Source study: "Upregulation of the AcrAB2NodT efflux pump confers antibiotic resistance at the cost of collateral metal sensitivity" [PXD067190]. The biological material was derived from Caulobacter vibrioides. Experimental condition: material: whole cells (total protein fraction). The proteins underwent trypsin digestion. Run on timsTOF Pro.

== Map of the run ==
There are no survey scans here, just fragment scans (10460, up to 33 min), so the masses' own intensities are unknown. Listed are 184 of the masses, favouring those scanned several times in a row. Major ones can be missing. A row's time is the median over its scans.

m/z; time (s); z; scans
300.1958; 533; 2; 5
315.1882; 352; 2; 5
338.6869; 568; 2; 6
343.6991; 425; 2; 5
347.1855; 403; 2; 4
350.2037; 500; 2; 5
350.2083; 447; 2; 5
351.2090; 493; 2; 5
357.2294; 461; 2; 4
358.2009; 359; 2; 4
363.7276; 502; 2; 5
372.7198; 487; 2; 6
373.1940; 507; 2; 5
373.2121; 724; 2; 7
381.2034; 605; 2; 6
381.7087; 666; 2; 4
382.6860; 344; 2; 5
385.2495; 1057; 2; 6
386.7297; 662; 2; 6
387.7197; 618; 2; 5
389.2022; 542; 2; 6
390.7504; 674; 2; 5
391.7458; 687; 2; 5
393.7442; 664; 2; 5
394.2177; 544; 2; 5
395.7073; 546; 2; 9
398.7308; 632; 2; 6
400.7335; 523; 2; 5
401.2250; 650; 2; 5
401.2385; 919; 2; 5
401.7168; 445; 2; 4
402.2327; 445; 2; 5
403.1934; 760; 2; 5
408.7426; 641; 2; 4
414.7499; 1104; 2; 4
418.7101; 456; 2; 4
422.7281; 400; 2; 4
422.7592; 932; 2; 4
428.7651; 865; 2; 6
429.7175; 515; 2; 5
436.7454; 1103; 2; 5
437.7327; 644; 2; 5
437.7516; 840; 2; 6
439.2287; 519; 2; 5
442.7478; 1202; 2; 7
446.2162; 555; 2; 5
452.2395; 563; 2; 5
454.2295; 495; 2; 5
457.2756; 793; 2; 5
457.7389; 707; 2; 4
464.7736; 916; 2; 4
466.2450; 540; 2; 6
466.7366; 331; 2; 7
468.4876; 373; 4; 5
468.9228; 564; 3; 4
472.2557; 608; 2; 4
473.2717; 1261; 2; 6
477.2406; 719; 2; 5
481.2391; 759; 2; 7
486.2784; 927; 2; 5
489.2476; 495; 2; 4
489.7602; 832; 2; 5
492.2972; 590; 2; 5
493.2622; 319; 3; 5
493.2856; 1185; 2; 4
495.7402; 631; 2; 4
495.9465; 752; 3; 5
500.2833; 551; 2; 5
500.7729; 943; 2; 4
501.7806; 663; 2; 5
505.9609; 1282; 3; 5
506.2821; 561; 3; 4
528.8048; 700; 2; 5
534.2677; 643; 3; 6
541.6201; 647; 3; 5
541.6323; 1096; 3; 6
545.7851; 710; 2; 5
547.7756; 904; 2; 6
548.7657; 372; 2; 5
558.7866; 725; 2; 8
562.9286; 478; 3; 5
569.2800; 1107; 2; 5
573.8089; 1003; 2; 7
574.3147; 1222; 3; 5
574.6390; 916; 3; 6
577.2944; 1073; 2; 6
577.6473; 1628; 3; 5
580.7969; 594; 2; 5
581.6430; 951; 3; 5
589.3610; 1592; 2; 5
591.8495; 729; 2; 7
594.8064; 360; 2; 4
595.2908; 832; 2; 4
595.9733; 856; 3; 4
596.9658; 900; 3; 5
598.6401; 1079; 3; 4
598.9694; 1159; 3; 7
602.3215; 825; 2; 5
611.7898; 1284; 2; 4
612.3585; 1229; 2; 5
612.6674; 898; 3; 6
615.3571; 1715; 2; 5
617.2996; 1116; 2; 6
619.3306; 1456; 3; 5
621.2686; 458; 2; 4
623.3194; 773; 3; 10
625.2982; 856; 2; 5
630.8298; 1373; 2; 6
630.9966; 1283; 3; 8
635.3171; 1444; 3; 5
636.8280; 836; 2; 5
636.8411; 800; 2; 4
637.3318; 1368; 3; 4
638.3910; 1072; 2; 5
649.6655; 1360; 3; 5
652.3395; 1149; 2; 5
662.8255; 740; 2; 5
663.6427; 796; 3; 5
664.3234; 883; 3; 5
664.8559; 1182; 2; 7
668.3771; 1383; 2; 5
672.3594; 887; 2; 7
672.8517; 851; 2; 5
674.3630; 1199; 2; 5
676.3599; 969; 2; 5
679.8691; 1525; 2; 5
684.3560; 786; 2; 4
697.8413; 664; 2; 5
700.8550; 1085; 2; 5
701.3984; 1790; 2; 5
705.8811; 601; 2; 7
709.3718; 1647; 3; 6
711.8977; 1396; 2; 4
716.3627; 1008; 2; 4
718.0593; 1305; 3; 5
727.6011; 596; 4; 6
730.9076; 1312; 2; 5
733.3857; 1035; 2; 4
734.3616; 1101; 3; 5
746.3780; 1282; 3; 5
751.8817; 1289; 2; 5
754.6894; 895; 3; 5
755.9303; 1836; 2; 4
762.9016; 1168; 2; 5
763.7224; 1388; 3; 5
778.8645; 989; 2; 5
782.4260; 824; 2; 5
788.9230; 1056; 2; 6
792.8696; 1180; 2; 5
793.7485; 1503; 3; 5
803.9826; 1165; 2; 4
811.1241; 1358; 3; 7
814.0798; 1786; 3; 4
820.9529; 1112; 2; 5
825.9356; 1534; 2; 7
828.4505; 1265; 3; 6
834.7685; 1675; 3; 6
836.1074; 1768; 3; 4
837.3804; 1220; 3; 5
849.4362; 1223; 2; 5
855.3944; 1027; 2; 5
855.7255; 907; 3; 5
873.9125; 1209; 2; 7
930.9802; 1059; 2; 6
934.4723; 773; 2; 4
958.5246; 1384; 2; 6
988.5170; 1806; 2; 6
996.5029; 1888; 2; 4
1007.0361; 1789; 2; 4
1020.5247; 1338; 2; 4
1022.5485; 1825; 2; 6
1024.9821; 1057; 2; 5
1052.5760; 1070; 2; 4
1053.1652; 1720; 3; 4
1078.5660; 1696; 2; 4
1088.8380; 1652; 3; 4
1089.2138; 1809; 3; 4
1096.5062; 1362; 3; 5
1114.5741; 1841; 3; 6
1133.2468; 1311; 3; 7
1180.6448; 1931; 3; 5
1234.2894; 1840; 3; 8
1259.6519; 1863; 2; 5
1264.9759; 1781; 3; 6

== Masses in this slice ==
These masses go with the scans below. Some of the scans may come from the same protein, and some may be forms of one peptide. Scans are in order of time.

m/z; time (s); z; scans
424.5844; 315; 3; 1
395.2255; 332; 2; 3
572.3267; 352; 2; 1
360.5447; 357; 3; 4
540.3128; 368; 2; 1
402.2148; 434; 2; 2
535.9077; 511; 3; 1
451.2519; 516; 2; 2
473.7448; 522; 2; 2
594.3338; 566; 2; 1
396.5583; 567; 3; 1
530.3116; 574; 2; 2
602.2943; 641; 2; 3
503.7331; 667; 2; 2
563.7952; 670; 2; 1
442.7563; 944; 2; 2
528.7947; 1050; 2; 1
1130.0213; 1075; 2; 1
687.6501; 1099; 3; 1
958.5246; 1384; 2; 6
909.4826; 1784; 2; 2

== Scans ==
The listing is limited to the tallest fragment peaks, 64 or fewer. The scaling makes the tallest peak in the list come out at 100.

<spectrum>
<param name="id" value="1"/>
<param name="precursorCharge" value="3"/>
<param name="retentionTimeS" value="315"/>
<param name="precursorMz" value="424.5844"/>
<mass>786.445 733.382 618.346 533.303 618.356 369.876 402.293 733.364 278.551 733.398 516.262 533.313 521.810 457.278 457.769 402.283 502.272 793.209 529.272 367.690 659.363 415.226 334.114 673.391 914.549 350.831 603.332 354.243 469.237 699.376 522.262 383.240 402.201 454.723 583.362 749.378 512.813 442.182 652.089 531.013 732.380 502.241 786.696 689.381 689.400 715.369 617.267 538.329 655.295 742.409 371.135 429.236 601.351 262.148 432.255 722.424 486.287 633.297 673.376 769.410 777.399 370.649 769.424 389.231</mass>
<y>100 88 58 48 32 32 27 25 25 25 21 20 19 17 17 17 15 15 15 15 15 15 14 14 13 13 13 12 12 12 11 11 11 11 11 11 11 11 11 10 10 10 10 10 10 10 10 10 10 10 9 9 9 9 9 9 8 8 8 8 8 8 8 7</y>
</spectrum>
Top hit: KTQKPGVTGTVR
How sure: confident
Protein: TonB-dependent receptor, putative (CC_0815, Q9A9Z6)
Marked peaks: y4-NH3 415.226, y4 432.255, y9++ 457.769, y10++ 521.810, y5 533.303, b5 583.362, y7 689.400, b7-NH3 722.424, y8-NH3 769.424, y8 786.445, y9 914.549

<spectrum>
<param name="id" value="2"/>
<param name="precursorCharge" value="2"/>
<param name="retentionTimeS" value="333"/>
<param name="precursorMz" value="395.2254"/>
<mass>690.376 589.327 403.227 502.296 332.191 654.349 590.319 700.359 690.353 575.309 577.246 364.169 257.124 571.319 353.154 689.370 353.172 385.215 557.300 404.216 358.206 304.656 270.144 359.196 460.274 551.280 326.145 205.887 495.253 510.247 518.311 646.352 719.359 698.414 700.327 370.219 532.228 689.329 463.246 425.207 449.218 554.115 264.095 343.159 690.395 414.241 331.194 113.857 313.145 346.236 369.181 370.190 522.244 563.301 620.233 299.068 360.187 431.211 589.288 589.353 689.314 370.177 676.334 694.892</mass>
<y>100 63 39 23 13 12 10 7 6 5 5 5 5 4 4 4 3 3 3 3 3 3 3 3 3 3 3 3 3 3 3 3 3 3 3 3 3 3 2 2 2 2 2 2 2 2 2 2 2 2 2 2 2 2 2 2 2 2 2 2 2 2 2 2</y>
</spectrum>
Top hit: VTSVAGAGK
How sure: confident
Protein: Large ribosomal subunit protein bL21 (rplU, Q9ABB2)
Marked peaks: int(AGAG) 257.124, b3-H2O 270.144, y4 332.191, y5 403.227, y6 502.296, y7-H2O 571.319, y7 589.327, y8 690.376

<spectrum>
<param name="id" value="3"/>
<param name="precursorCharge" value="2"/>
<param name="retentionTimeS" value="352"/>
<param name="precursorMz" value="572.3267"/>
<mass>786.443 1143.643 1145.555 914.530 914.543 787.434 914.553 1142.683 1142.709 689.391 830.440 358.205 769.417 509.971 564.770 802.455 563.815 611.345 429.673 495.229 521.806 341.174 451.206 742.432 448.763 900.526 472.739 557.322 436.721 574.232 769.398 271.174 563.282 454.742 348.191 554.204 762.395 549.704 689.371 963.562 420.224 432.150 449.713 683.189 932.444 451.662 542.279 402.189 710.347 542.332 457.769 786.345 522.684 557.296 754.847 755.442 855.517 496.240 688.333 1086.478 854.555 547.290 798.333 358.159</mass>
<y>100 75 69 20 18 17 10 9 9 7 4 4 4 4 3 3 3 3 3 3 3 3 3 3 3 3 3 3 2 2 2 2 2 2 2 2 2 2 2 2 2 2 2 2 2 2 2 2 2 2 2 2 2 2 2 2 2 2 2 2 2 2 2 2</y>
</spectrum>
Against scan 1, the neutral mass is about 128.09 Da lighter. Shared peaks include that scan's y7, y8, y9, y9++ and y10++.
Top hit: TQKPGVTGTVR
How sure: confident
Protein: TonB-dependent receptor, putative (CC_0815, Q9A9Z6)
Marked peaks: b3-NH3 341.174, b7-NH3++ 348.191, b3 358.205, y9-H2O++ 448.763, y9++ 457.769, y10++ 521.806, p-NH3++ 563.815, b6 611.345, y7 689.391, b8 769.417, y8 786.443, y9 914.543, p 1143.643

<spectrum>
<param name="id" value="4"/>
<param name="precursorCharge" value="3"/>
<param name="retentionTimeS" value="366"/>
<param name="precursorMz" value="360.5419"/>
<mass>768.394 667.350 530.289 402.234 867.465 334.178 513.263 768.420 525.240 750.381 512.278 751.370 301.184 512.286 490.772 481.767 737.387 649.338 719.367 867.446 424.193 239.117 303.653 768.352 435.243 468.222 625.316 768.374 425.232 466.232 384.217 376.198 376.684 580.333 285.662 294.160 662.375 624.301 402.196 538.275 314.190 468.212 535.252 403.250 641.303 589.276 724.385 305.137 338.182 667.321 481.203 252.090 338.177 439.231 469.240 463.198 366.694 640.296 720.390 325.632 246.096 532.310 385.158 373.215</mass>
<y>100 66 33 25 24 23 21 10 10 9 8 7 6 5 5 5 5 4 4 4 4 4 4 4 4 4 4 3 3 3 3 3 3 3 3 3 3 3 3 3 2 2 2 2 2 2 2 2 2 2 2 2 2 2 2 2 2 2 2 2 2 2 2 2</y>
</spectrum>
Top hit: VLVTHQTGPK
How sure: confident
Protein: Succinate--CoA ligase [ADP-forming] subunit beta (sucC, Q9AB94)
Marked peaks: y3 301.184, y6++ 334.178, int(VTH) 338.182, y4-H2O 384.217, y4 402.234, int(HQTG) 424.193, y8-H2O++ 425.232, y9-H2O++ 481.767, y9++ 490.772, y5-H2O 512.286, y5-NH3 513.263, y5 530.289, b5-H2O 532.310, y6-H2O 649.338, y6 667.350, y7-H2O 750.381, y7-NH3 751.370, y7 768.394, y8 867.465

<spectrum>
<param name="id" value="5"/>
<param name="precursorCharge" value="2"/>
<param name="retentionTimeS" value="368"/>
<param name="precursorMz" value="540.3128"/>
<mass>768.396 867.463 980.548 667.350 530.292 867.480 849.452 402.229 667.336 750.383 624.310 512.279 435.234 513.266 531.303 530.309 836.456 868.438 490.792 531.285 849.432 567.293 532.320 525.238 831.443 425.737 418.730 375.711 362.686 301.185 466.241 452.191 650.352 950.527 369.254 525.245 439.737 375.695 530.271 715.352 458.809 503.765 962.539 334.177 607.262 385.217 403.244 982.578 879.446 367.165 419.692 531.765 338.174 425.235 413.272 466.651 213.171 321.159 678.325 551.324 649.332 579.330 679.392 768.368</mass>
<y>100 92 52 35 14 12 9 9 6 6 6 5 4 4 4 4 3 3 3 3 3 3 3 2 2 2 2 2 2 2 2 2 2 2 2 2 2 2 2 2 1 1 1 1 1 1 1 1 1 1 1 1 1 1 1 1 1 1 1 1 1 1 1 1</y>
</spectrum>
Same neutral mass as scan 4, at another charge and at about the same time. Shared peaks include scan 4's y3, y4, y5, y6, y6++, y7 and y8.
Top hit: VLVTHQTGPK
How sure: confident
Protein: Succinate--CoA ligase [ADP-forming] subunit beta (sucC, Q9AB94)
Marked peaks: y3 301.185, y6++ 334.177, y7-H2O++ 375.695, y4 402.229, b4 413.272, b8++ 418.730, y8-H2O++ 425.235, int(VTHQ) 466.241, y5-H2O 512.279, y5-NH3 513.266, y5 530.292, p-H2O++ 531.303, b5-H2O 532.320, y6-H2O 649.332, y6 667.350, y7-H2O 750.383, y7 768.396, b8 836.456, y8-H2O 849.452, y8 867.463, y9-H2O 962.539, y9 980.548

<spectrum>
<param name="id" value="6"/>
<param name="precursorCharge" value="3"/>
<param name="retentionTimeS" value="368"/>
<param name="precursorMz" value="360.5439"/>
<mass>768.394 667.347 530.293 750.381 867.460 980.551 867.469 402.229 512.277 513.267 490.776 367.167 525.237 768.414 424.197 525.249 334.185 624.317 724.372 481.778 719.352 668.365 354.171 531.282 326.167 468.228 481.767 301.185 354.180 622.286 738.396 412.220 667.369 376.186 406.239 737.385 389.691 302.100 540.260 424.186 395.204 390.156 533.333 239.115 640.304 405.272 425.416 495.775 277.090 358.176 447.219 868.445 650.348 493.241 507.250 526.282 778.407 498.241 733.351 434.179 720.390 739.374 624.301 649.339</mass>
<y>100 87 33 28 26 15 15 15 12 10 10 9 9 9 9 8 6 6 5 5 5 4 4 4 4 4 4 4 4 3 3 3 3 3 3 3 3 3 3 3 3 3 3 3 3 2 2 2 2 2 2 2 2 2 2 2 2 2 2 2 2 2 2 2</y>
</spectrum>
Same neutral mass as scan 5, in a different charge state and at about the same time. Shared peaks include scan 5's y3, y4, y5, y6, y6++, y7, y8 and y9.
Top hit: VLVTHQTGPK
How sure: confident
Protein: Succinate--CoA ligase [ADP-forming] subunit beta (sucC, Q9AB94)
Marked peaks: y3 301.185, y6++ 334.185, y7-NH3++ 376.186, y4 402.229, y9-H2O++ 481.778, y9++ 490.776, y5-H2O 512.277, y5-NH3 513.267, y5 530.293, y6-H2O 649.339, y6 667.347, y7-H2O 750.381, y7 768.394, y8 867.469, y9 980.551

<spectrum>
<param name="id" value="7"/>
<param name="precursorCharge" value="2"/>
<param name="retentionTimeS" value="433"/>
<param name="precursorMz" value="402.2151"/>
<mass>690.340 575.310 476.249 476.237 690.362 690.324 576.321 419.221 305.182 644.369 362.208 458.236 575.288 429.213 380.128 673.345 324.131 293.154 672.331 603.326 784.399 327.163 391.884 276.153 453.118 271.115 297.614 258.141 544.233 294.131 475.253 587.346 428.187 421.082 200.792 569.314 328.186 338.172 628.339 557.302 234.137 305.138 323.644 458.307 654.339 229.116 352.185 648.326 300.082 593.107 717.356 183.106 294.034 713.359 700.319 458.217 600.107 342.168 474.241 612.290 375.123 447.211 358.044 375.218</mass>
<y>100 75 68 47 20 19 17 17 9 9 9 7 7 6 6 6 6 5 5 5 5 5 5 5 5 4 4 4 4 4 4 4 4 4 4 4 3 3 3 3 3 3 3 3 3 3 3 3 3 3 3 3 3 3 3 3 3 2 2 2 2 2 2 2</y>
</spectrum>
Top hit: LDVGGGASK
How sure: confident
Protein: Succinate--CoA ligase [ADP-forming] subunit beta (sucC, Q9AB94)
Marked peaks: b2 229.116, y3 305.182, b3 328.186, y4 362.208, y5 419.221, y6-H2O 458.236, y6 476.249, y7-H2O 557.302, y7 575.310, y8-H2O 672.331, y8 690.340

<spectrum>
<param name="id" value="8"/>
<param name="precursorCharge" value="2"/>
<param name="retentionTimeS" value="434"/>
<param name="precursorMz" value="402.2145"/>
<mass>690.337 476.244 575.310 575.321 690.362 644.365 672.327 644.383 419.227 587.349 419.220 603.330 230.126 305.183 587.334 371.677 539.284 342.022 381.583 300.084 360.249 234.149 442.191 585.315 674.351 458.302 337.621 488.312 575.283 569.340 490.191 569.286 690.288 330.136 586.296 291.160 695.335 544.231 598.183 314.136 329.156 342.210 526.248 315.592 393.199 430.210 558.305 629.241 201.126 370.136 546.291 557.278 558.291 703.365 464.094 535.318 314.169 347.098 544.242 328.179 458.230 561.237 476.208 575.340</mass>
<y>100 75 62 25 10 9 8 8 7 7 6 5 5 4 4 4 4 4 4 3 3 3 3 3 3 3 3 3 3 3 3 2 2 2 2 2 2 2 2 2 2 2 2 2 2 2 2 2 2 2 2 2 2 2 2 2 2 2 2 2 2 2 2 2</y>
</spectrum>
The same precursor as scan 7 and at about the same time. Shared peaks include scan 7's y3, y5, y6, y7 and y8.
Top hit: LDVGGGASK
How sure: confident
Protein: Succinate--CoA ligase [ADP-forming] subunit beta (sucC, Q9AB94)
Marked peaks: a2 201.126, y2 234.149, y3 305.183, y5 419.227, y6-H2O 458.230, y6 476.244, y7-NH3 558.291, y7 575.310, y8-H2O 672.327, y8 690.337

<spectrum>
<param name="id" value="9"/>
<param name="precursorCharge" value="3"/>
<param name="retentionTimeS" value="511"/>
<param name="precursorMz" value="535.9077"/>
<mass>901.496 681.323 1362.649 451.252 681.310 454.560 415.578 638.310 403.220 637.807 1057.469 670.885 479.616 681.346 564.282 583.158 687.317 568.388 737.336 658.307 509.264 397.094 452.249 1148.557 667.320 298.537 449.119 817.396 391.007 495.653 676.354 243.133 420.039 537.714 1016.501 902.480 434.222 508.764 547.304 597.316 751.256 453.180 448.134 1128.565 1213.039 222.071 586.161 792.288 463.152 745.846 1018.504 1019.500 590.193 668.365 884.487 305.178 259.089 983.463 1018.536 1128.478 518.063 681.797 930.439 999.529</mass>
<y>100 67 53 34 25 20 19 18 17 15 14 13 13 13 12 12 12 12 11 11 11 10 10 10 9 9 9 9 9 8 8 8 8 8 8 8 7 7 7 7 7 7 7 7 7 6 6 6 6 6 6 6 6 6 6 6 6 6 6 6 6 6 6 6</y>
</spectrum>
Top hit: DESEEDPKEIEASK
How sure: confident
Protein: Succinate--CoA ligase [ADP-forming] subunit beta (sucC, Q9AB94)
Marked peaks: y3 305.178, y4 434.222, y8++ 451.252, y9++ 508.764, y5 547.304, y10-H2O++ 564.282, b5 590.193, y11++ 637.807, y11++ iso1 638.310, y6 676.354, y12++ 681.323, y13-NH3++ 737.336, y13++ 745.846, y8 901.496

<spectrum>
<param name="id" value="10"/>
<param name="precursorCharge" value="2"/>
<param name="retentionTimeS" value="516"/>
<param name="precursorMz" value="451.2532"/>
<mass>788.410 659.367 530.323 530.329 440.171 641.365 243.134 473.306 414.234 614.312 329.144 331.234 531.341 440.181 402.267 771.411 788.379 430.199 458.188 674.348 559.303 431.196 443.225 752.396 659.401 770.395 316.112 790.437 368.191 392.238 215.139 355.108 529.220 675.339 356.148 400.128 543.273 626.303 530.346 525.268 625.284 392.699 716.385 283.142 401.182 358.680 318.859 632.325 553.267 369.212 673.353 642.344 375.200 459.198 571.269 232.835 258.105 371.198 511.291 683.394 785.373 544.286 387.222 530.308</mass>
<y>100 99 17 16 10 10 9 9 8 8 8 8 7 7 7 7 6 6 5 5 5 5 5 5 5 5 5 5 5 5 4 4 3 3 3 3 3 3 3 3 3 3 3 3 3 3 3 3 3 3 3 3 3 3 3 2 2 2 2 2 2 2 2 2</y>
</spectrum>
Top hit: IEEGAAIAK
How sure: confident
Protein: Succinate--CoA ligase [ADP-forming] subunit beta (sucC, Q9AB94)
Marked peaks: a2 215.139, b2 243.134, int(EEG) 316.112, int(EGAA) 329.144, y3 331.234, y4 402.267, y5 473.306, y6 530.329, a6 543.273, b6-H2O 553.267, b6 571.269, y7-H2O 641.365, y7-NH3 642.344, y7 659.367, y8-H2O 770.395, y8 788.410

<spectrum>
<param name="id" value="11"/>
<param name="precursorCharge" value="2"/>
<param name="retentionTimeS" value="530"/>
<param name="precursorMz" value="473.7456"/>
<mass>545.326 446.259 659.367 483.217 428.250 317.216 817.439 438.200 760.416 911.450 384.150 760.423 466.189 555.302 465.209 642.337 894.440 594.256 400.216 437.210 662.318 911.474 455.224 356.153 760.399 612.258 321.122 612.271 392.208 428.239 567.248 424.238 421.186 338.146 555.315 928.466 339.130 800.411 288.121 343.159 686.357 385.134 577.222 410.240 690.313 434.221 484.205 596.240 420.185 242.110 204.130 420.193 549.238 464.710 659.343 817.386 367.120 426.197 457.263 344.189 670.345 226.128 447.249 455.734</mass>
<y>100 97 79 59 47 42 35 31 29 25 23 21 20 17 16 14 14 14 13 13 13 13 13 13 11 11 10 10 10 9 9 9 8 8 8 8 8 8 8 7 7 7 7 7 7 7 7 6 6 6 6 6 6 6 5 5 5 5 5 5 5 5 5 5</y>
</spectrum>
Top hit: EGTNVELGK
How sure: confident
Protein: Succinate--CoA ligase [ADP-forming] subunit beta (sucC, Q9AB94)
Marked peaks: y2 204.130, b3 288.121, y3 317.216, int(NVE) 343.159, b4-H2O 384.150, b4-NH3 385.134, y8-H2O++ 400.216, y4-H2O 428.250, y4 446.259, b5-H2O 483.217, b5-NH3 484.205, y5 545.326, b6-H2O 612.258, y6-NH3 642.337, y6 659.367, y7 760.423, y8-NH3 800.411, y8 817.439

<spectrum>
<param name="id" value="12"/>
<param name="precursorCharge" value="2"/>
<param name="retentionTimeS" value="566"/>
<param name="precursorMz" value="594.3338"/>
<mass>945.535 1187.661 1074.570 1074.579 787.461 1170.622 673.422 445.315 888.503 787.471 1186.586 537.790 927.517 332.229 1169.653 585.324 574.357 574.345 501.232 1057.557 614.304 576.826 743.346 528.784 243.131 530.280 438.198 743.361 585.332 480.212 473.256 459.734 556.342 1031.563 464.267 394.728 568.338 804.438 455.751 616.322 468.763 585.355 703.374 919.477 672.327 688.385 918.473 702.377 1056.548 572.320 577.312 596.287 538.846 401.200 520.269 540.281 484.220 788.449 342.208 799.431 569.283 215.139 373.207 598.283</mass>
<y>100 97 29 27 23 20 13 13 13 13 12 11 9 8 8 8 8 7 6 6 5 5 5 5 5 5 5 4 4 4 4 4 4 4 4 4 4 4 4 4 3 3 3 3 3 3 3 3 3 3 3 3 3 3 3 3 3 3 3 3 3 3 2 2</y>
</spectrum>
Top hit: LEGTNVELGKK
How sure: confident
Protein: Succinate--CoA ligase [ADP-forming] subunit beta (sucC, Q9AB94)
Marked peaks: a2 215.139, b2 243.131, y3 332.229, a4 373.207, b4 401.200, y4 445.315, y9-H2O++ 464.267, y10-H2O++ 528.784, y10++ 537.790, y5-H2O 556.342, y5 574.357, p-H2O++ 585.332, b6 614.304, y6 673.422, b7 743.361, y7 787.471, y8 888.503, y9-H2O 927.517, y9 945.535, y10-H2O 1056.548, y10-NH3 1057.557, y10 1074.579, p 1187.661

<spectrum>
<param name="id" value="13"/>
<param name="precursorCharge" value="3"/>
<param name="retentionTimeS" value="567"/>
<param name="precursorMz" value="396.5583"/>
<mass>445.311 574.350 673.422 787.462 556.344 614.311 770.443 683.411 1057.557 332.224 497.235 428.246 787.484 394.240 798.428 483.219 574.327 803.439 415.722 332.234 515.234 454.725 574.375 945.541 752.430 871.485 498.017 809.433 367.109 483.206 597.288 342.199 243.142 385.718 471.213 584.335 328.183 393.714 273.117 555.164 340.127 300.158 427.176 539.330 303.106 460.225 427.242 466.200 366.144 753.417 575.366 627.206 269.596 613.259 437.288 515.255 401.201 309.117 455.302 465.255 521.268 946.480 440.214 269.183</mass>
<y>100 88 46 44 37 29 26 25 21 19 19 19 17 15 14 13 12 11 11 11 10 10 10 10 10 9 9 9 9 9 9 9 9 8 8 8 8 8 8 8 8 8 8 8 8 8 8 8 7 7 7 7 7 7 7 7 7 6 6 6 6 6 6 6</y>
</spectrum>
The same neutral mass as scan 12, at another charge and at about the same time. The peaks in common include that scan's b4, b6, y3, y4, y5, y6, y7 and y9.
Top hit: LEGTNVELGKK
How sure: confident
Protein: Succinate--CoA ligase [ADP-forming] subunit beta (sucC, Q9AB94)
Marked peaks: int(GTN) 273.117, b3 300.158, y3 332.234, int(VEL) 342.199, y7-NH3++ 385.718, y7++ 394.240, b4 401.201, int(ELGK) 428.246, y4 445.311, b5-H2O 497.235, b5 515.255, y5-H2O 556.344, y5 574.350, b6-NH3 597.288, b6 614.311, y6 673.422, y7-NH3 770.443, y7 787.462, y8-NH3 871.485, y9 945.541, y10-NH3 1057.557

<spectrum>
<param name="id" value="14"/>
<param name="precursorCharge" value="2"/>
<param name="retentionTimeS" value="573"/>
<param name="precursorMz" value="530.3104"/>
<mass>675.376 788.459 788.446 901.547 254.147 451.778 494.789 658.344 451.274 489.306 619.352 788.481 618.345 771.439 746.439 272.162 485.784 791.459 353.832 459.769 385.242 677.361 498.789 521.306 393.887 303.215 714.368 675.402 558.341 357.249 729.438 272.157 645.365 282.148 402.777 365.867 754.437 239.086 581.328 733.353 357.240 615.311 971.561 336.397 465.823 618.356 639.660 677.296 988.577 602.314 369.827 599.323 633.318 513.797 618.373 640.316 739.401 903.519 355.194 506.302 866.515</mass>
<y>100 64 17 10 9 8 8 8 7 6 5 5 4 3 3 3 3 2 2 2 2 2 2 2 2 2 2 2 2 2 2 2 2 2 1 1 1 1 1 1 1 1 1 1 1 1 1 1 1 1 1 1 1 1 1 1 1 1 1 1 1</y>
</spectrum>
Top hit: ASIIGESVKR
How sure: confident
Protein: Arginine--tRNA ligase (argS, Q9A347)
Marked peaks: b3-H2O 254.147, b3 272.162, y2 303.215, a4 357.249, b4 385.242, y8++ 451.274, y9-H2O++ 485.784, y4 489.306, y9++ 494.789, p-H2O++ 521.306, y5 618.356, b7 658.344, y6 675.376, b8-H2O 739.401, y7-NH3 771.439, y7 788.459, y8 901.547, y9-NH3 971.561, y9 988.577

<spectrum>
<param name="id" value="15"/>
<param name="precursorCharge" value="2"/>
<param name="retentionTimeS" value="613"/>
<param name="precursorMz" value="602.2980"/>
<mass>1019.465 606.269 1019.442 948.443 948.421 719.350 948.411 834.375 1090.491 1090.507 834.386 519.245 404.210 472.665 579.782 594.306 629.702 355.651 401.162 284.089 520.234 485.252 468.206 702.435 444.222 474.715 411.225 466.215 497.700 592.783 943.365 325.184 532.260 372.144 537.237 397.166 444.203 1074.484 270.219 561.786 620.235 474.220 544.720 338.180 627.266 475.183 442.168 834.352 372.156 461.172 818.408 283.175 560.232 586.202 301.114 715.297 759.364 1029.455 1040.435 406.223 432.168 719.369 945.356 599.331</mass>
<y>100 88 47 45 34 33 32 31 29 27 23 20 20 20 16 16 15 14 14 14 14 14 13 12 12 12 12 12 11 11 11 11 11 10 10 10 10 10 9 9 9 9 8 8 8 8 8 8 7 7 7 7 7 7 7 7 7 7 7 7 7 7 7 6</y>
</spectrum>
Top hit: IAANDLSDGAEK
How sure: confident
Protein: Succinate--CoA ligase [ADP-forming] subunit beta (sucC, Q9AB94)
Marked peaks: int(AND) 301.114, y4 404.210, b5-NH3 468.206, y9++ 474.715, y5 519.245, y11-NH3++ 537.237, y6 606.269, y7 719.350, y8 834.386, y9 948.421, y10 1019.465, b11-NH3 1040.435, y11 1090.507

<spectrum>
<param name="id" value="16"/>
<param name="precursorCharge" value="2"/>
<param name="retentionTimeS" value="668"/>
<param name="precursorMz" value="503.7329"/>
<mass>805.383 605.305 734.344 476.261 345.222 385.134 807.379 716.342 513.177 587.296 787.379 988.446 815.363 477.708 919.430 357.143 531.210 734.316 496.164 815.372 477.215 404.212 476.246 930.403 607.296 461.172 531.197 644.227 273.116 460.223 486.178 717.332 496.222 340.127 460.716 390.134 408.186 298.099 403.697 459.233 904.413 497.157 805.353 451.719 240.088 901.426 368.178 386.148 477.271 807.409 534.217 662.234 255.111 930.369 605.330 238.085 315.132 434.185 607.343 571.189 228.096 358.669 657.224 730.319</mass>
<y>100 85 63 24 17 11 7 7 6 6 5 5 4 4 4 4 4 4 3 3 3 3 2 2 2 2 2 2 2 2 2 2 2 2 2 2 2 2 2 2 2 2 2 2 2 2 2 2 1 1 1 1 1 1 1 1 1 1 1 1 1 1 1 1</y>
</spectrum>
Top hit: SNAEEMLGR
How sure: confident
Protein: Succinate--CoA ligase [ADP-forming] subunit beta (sucC, Q9AB94)
Marked peaks: b3-H2O 255.111, b3 273.116, y3 345.222, y6-H2O++ 358.669, b4-NH3 385.134, y4-NH3 459.233, y8++ 460.223, y4 476.261, b5 531.210, y5-H2O 587.296, y5 605.305, b6-H2O 644.227, b6 662.234, y6-H2O 716.342, y6-NH3 717.332, y6 734.344, y7-H2O 787.379, y7 805.383, y8-H2O 901.426, y8 919.430

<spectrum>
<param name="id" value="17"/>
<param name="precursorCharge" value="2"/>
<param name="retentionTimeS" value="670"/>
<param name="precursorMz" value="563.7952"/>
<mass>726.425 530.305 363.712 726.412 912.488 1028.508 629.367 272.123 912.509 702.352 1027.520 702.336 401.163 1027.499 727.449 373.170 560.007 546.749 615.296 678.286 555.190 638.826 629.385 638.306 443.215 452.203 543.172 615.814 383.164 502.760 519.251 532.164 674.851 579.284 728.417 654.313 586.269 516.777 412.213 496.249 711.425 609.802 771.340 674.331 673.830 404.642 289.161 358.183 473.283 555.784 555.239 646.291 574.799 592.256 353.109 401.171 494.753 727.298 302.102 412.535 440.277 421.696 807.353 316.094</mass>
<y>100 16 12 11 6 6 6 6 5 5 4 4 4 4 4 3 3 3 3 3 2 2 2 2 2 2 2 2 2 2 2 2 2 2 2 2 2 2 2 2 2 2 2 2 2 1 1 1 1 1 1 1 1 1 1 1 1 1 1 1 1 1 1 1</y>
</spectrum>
Top hit: VDGEPVGAINR
How sure: confident
Protein: Glutathione synthetase (gshB, Q9ABS9)
Marked peaks: b3 272.123, y2 289.161, y7++ 363.712, a4 373.170, b4 401.163, y4 473.283, y5 530.305, b6-H2O 579.284, y6 629.367, b7 654.313, y7 726.425, y9 912.488, y10 1027.520

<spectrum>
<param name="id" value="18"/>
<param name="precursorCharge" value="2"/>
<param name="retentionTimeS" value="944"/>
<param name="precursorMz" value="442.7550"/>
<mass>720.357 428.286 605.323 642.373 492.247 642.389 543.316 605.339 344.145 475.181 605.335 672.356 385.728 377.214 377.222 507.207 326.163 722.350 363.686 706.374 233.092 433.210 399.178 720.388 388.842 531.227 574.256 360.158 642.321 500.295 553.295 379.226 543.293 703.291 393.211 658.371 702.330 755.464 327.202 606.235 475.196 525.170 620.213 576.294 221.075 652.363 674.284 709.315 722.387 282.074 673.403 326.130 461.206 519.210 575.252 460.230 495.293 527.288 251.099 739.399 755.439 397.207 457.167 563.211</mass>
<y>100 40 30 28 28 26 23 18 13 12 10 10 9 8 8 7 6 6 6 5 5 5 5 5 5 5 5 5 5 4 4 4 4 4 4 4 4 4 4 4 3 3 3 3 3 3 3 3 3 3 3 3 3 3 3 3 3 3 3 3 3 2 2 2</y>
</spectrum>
Top hit: ELVDPIAK
How sure: confident
Protein: Chaperone protein ClpB (clpB, Q9A9T4)
Marked peaks: y4 428.286, y5 543.316, y6 642.389, b7-H2O 720.388, y7 755.464
Likely co-fragmented peptide: YDIDMVK (2+, m/z 442.21): y3 377.222, y4 492.247, b4 507.207, y5 605.335, y6 720.357

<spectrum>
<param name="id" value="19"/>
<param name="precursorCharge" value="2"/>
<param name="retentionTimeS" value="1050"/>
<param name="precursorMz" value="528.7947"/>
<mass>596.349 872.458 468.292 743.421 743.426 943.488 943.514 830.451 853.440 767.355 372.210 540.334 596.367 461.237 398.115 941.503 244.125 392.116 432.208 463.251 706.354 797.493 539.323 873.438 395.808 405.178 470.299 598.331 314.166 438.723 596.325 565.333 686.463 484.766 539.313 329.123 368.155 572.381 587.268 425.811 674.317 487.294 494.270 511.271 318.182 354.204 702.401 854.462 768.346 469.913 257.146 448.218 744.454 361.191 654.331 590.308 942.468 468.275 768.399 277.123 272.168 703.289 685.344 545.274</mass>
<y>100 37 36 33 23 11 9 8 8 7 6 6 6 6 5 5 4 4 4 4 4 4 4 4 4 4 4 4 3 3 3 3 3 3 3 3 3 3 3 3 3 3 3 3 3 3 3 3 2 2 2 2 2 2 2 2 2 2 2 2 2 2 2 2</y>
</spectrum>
Top hit: LAEFGAPVPR
How sure: confident
Protein: Succinate--CoA ligase [ADP-forming] subunit beta (sucC, Q9AB94)
Marked peaks: y2 272.168, b3 314.166, y7++ 372.210, b4 461.237, y9-H2O++ 463.251, y4 468.292, y5 539.323, y6 596.349, y7 743.421, y8-H2O 854.462, y8 872.458, y9 943.488

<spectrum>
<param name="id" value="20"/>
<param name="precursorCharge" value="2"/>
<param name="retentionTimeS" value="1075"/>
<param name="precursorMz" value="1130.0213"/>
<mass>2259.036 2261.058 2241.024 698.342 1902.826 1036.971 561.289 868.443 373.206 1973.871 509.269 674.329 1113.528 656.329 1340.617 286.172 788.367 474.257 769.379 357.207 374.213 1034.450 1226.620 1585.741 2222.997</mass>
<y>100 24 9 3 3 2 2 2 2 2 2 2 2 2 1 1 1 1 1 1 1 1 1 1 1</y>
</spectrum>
Top hit: SVVASTEGGMDIEDVAHSTPEK
How sure: confident
Protein: Succinate--CoA ligase [ADP-forming] subunit beta (sucC, Q9AB94)
Marked peaks: b3 286.172, b4 357.207, y3 373.206, y4 474.257, y5 561.289, b7-H2O 656.329, b7 674.329, y6 698.342, y7 769.379, b9 788.367, y8 868.443, b11 1034.450, y20++ 1036.971, y12 1340.617, y15 1585.741, y18 1902.826, y19 1973.871, p 2259.036

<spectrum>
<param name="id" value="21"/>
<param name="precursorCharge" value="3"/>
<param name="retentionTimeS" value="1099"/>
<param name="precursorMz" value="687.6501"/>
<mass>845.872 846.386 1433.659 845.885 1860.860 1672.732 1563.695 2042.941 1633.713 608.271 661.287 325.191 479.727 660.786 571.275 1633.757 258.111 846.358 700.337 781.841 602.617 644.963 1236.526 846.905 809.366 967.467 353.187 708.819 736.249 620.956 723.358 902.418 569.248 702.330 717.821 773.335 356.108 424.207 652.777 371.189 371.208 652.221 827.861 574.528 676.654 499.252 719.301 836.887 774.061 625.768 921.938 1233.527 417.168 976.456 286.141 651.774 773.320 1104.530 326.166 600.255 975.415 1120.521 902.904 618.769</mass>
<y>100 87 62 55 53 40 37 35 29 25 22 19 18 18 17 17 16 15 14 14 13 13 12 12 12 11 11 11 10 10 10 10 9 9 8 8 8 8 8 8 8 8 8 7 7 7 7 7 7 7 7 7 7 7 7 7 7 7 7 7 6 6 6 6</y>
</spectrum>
Top hit: EAGLGAELSEEQFEDTAHK
How sure: confident
Protein: Arginine--tRNA ligase (argS, Q9A347)
Marked peaks: b3 258.111, y5++ 286.141, b4-H2O 353.187, b4 371.189, y7++ 424.207, b6 499.252, y5 571.275, y10-H2O++ 608.271, y17+++ 620.956, y11-H2O++ 651.774, y11++ 660.786, y11++ iso1 661.287, y6 700.337, y12-NH3++ 708.819, b8-H2O 723.358, y13-NH3++ 773.335, y13++ 781.841, y15-H2O++ 836.887, y15++ 845.885, y15++ iso1 846.386, y16++ 902.418, y17-H2O++ 921.938, y10 1233.527, y12 1433.659, y14 1633.713, y15-H2O 1672.732, y17 1860.860

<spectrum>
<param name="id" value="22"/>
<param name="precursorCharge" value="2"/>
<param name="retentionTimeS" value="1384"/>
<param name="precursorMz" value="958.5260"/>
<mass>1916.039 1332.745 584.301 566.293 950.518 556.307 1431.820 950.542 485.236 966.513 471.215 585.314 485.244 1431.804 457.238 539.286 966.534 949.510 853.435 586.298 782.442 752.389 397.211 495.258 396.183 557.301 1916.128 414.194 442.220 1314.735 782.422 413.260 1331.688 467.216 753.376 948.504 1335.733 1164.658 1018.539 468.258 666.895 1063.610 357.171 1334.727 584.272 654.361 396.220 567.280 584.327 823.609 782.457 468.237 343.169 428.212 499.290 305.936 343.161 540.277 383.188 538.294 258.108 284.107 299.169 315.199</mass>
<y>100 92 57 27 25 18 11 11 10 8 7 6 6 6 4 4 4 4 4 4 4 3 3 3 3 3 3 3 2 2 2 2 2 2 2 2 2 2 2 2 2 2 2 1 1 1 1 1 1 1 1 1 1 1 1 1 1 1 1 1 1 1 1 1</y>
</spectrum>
Top hit: GLGDAAVPATIPAPVEAAPAK
How sure: fairly confident
Protein: Large ribosomal subunit protein bL21 (rplU, Q9ABB2)
Marked peaks: int(DAA) 258.108, y3 315.199, b4 343.161, b5-H2O 396.183, b5 414.194, a6 457.238, b6-H2O 467.216, b6 485.236, a7 556.307, b7-H2O 566.293, b7 584.301, b9 752.389, y8 782.442, b10 853.435, b11-H2O 948.504, p-H2O++ 949.510, y10 950.542, b11 966.534, y11 1063.610, y12 1164.658, y14-H2O 1314.735, y14 1332.745, y15 1431.820, p 1916.039

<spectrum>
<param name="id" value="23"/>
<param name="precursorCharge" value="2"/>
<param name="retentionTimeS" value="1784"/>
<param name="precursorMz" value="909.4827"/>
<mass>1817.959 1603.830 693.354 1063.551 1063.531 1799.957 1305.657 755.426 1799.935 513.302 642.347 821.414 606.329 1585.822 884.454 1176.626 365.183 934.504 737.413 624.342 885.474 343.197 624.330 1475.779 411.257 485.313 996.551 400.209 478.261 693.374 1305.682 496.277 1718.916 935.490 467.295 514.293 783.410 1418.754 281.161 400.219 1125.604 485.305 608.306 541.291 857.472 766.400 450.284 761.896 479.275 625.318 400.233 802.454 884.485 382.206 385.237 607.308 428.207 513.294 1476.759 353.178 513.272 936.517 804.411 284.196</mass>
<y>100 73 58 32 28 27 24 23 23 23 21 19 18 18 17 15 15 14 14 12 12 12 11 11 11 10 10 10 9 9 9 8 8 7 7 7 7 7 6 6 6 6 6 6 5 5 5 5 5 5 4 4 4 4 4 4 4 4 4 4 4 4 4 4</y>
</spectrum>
Top hit: TIQGLEIELQSQLSMK
How sure: leaning
Close rivals: TLQGLEIELQSQLSMK - doubtful
Marked peaks for the first candidate: b3 343.197, y3 365.183, b4-H2O 382.206, b4 400.219, y4 478.261, a5 485.305, b5-NH3 496.277, b5 513.302, y5 606.329, b6-H2O 624.330, b6-NH3 625.318, b6 642.347, y6 693.354, b7-H2O 737.413, b7 755.426, y7 821.414, b8 884.485, y8 934.504, y9 1063.551, b10 1125.604, y10 1176.626, y11 1305.682, y12 1418.754, y13 1475.779, y14-H2O 1585.822, y14 1603.830, p 1817.959

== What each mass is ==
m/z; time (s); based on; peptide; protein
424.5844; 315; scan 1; KTQKPGVTGTVR; TonB-dependent receptor, putative (Q9A9Z6)
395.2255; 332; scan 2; VTSVAGAGK; rplU
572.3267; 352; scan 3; TQKPGVTGTVR; TonB-dependent receptor, putative (Q9A9Z6)
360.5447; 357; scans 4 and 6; VLVTHQTGPK; sucC
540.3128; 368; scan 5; VLVTHQTGPK; sucC
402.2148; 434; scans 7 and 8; LDVGGGASK; sucC
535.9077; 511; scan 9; DESEEDPKEIEASK; sucC
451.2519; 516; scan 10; IEEGAAIAK; sucC
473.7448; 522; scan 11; EGTNVELGK; sucC
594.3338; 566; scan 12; LEGTNVELGKK; sucC
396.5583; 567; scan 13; LEGTNVELGKK; sucC
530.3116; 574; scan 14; ASIIGESVKR; argS
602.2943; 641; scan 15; IAANDLSDGAEK; sucC
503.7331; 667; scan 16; SNAEEMLGR; sucC
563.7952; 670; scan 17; VDGEPVGAINR; gshB
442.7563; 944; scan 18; ELVDPIAK; clpB
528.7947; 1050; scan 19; LAEFGAPVPR; sucC
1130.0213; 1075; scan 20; SVVASTEGGMDIEDVAHSTPEK; sucC
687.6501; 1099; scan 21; EAGLGAELSEEQFEDTAHK; argS
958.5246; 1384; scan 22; GLGDAAVPATIPAPVEAAPAK; rplU
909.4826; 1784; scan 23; TIQGLEIELQSQLSMK (I or L uncertain); -

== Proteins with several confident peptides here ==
- Scans 1 and 3: 2 peptides of TonB-dependent receptor, putative (CC_0815, Q9A9Z6). These scans cover residues 168-179 of its 737 residues.
- Scans 2 and 22: 2 peptides of Large ribosomal subunit protein bL21 (rplU, Q9ABB2). These scans cover residues 98-106 and 128-148 of its 171 residues.
- Scans 4, 5, 6, 7, 8, 9, 10, 11, 12, 13, 15, 16, 19 and 20: 10 peptides of Succinate--CoA ligase [ADP-forming] subunit beta (sucC, Q9AB94). These scans cover residues 12-21, 81-99, 108-116, 132-153, 244-257, 297-305, 359-369 and 379-390 of its 399 residues.
- Scans 14 and 21: 2 peptides of Arginine--tRNA ligase (argS, Q9A347). These scans cover residues 136-145 and 430-448 of its 600 residues.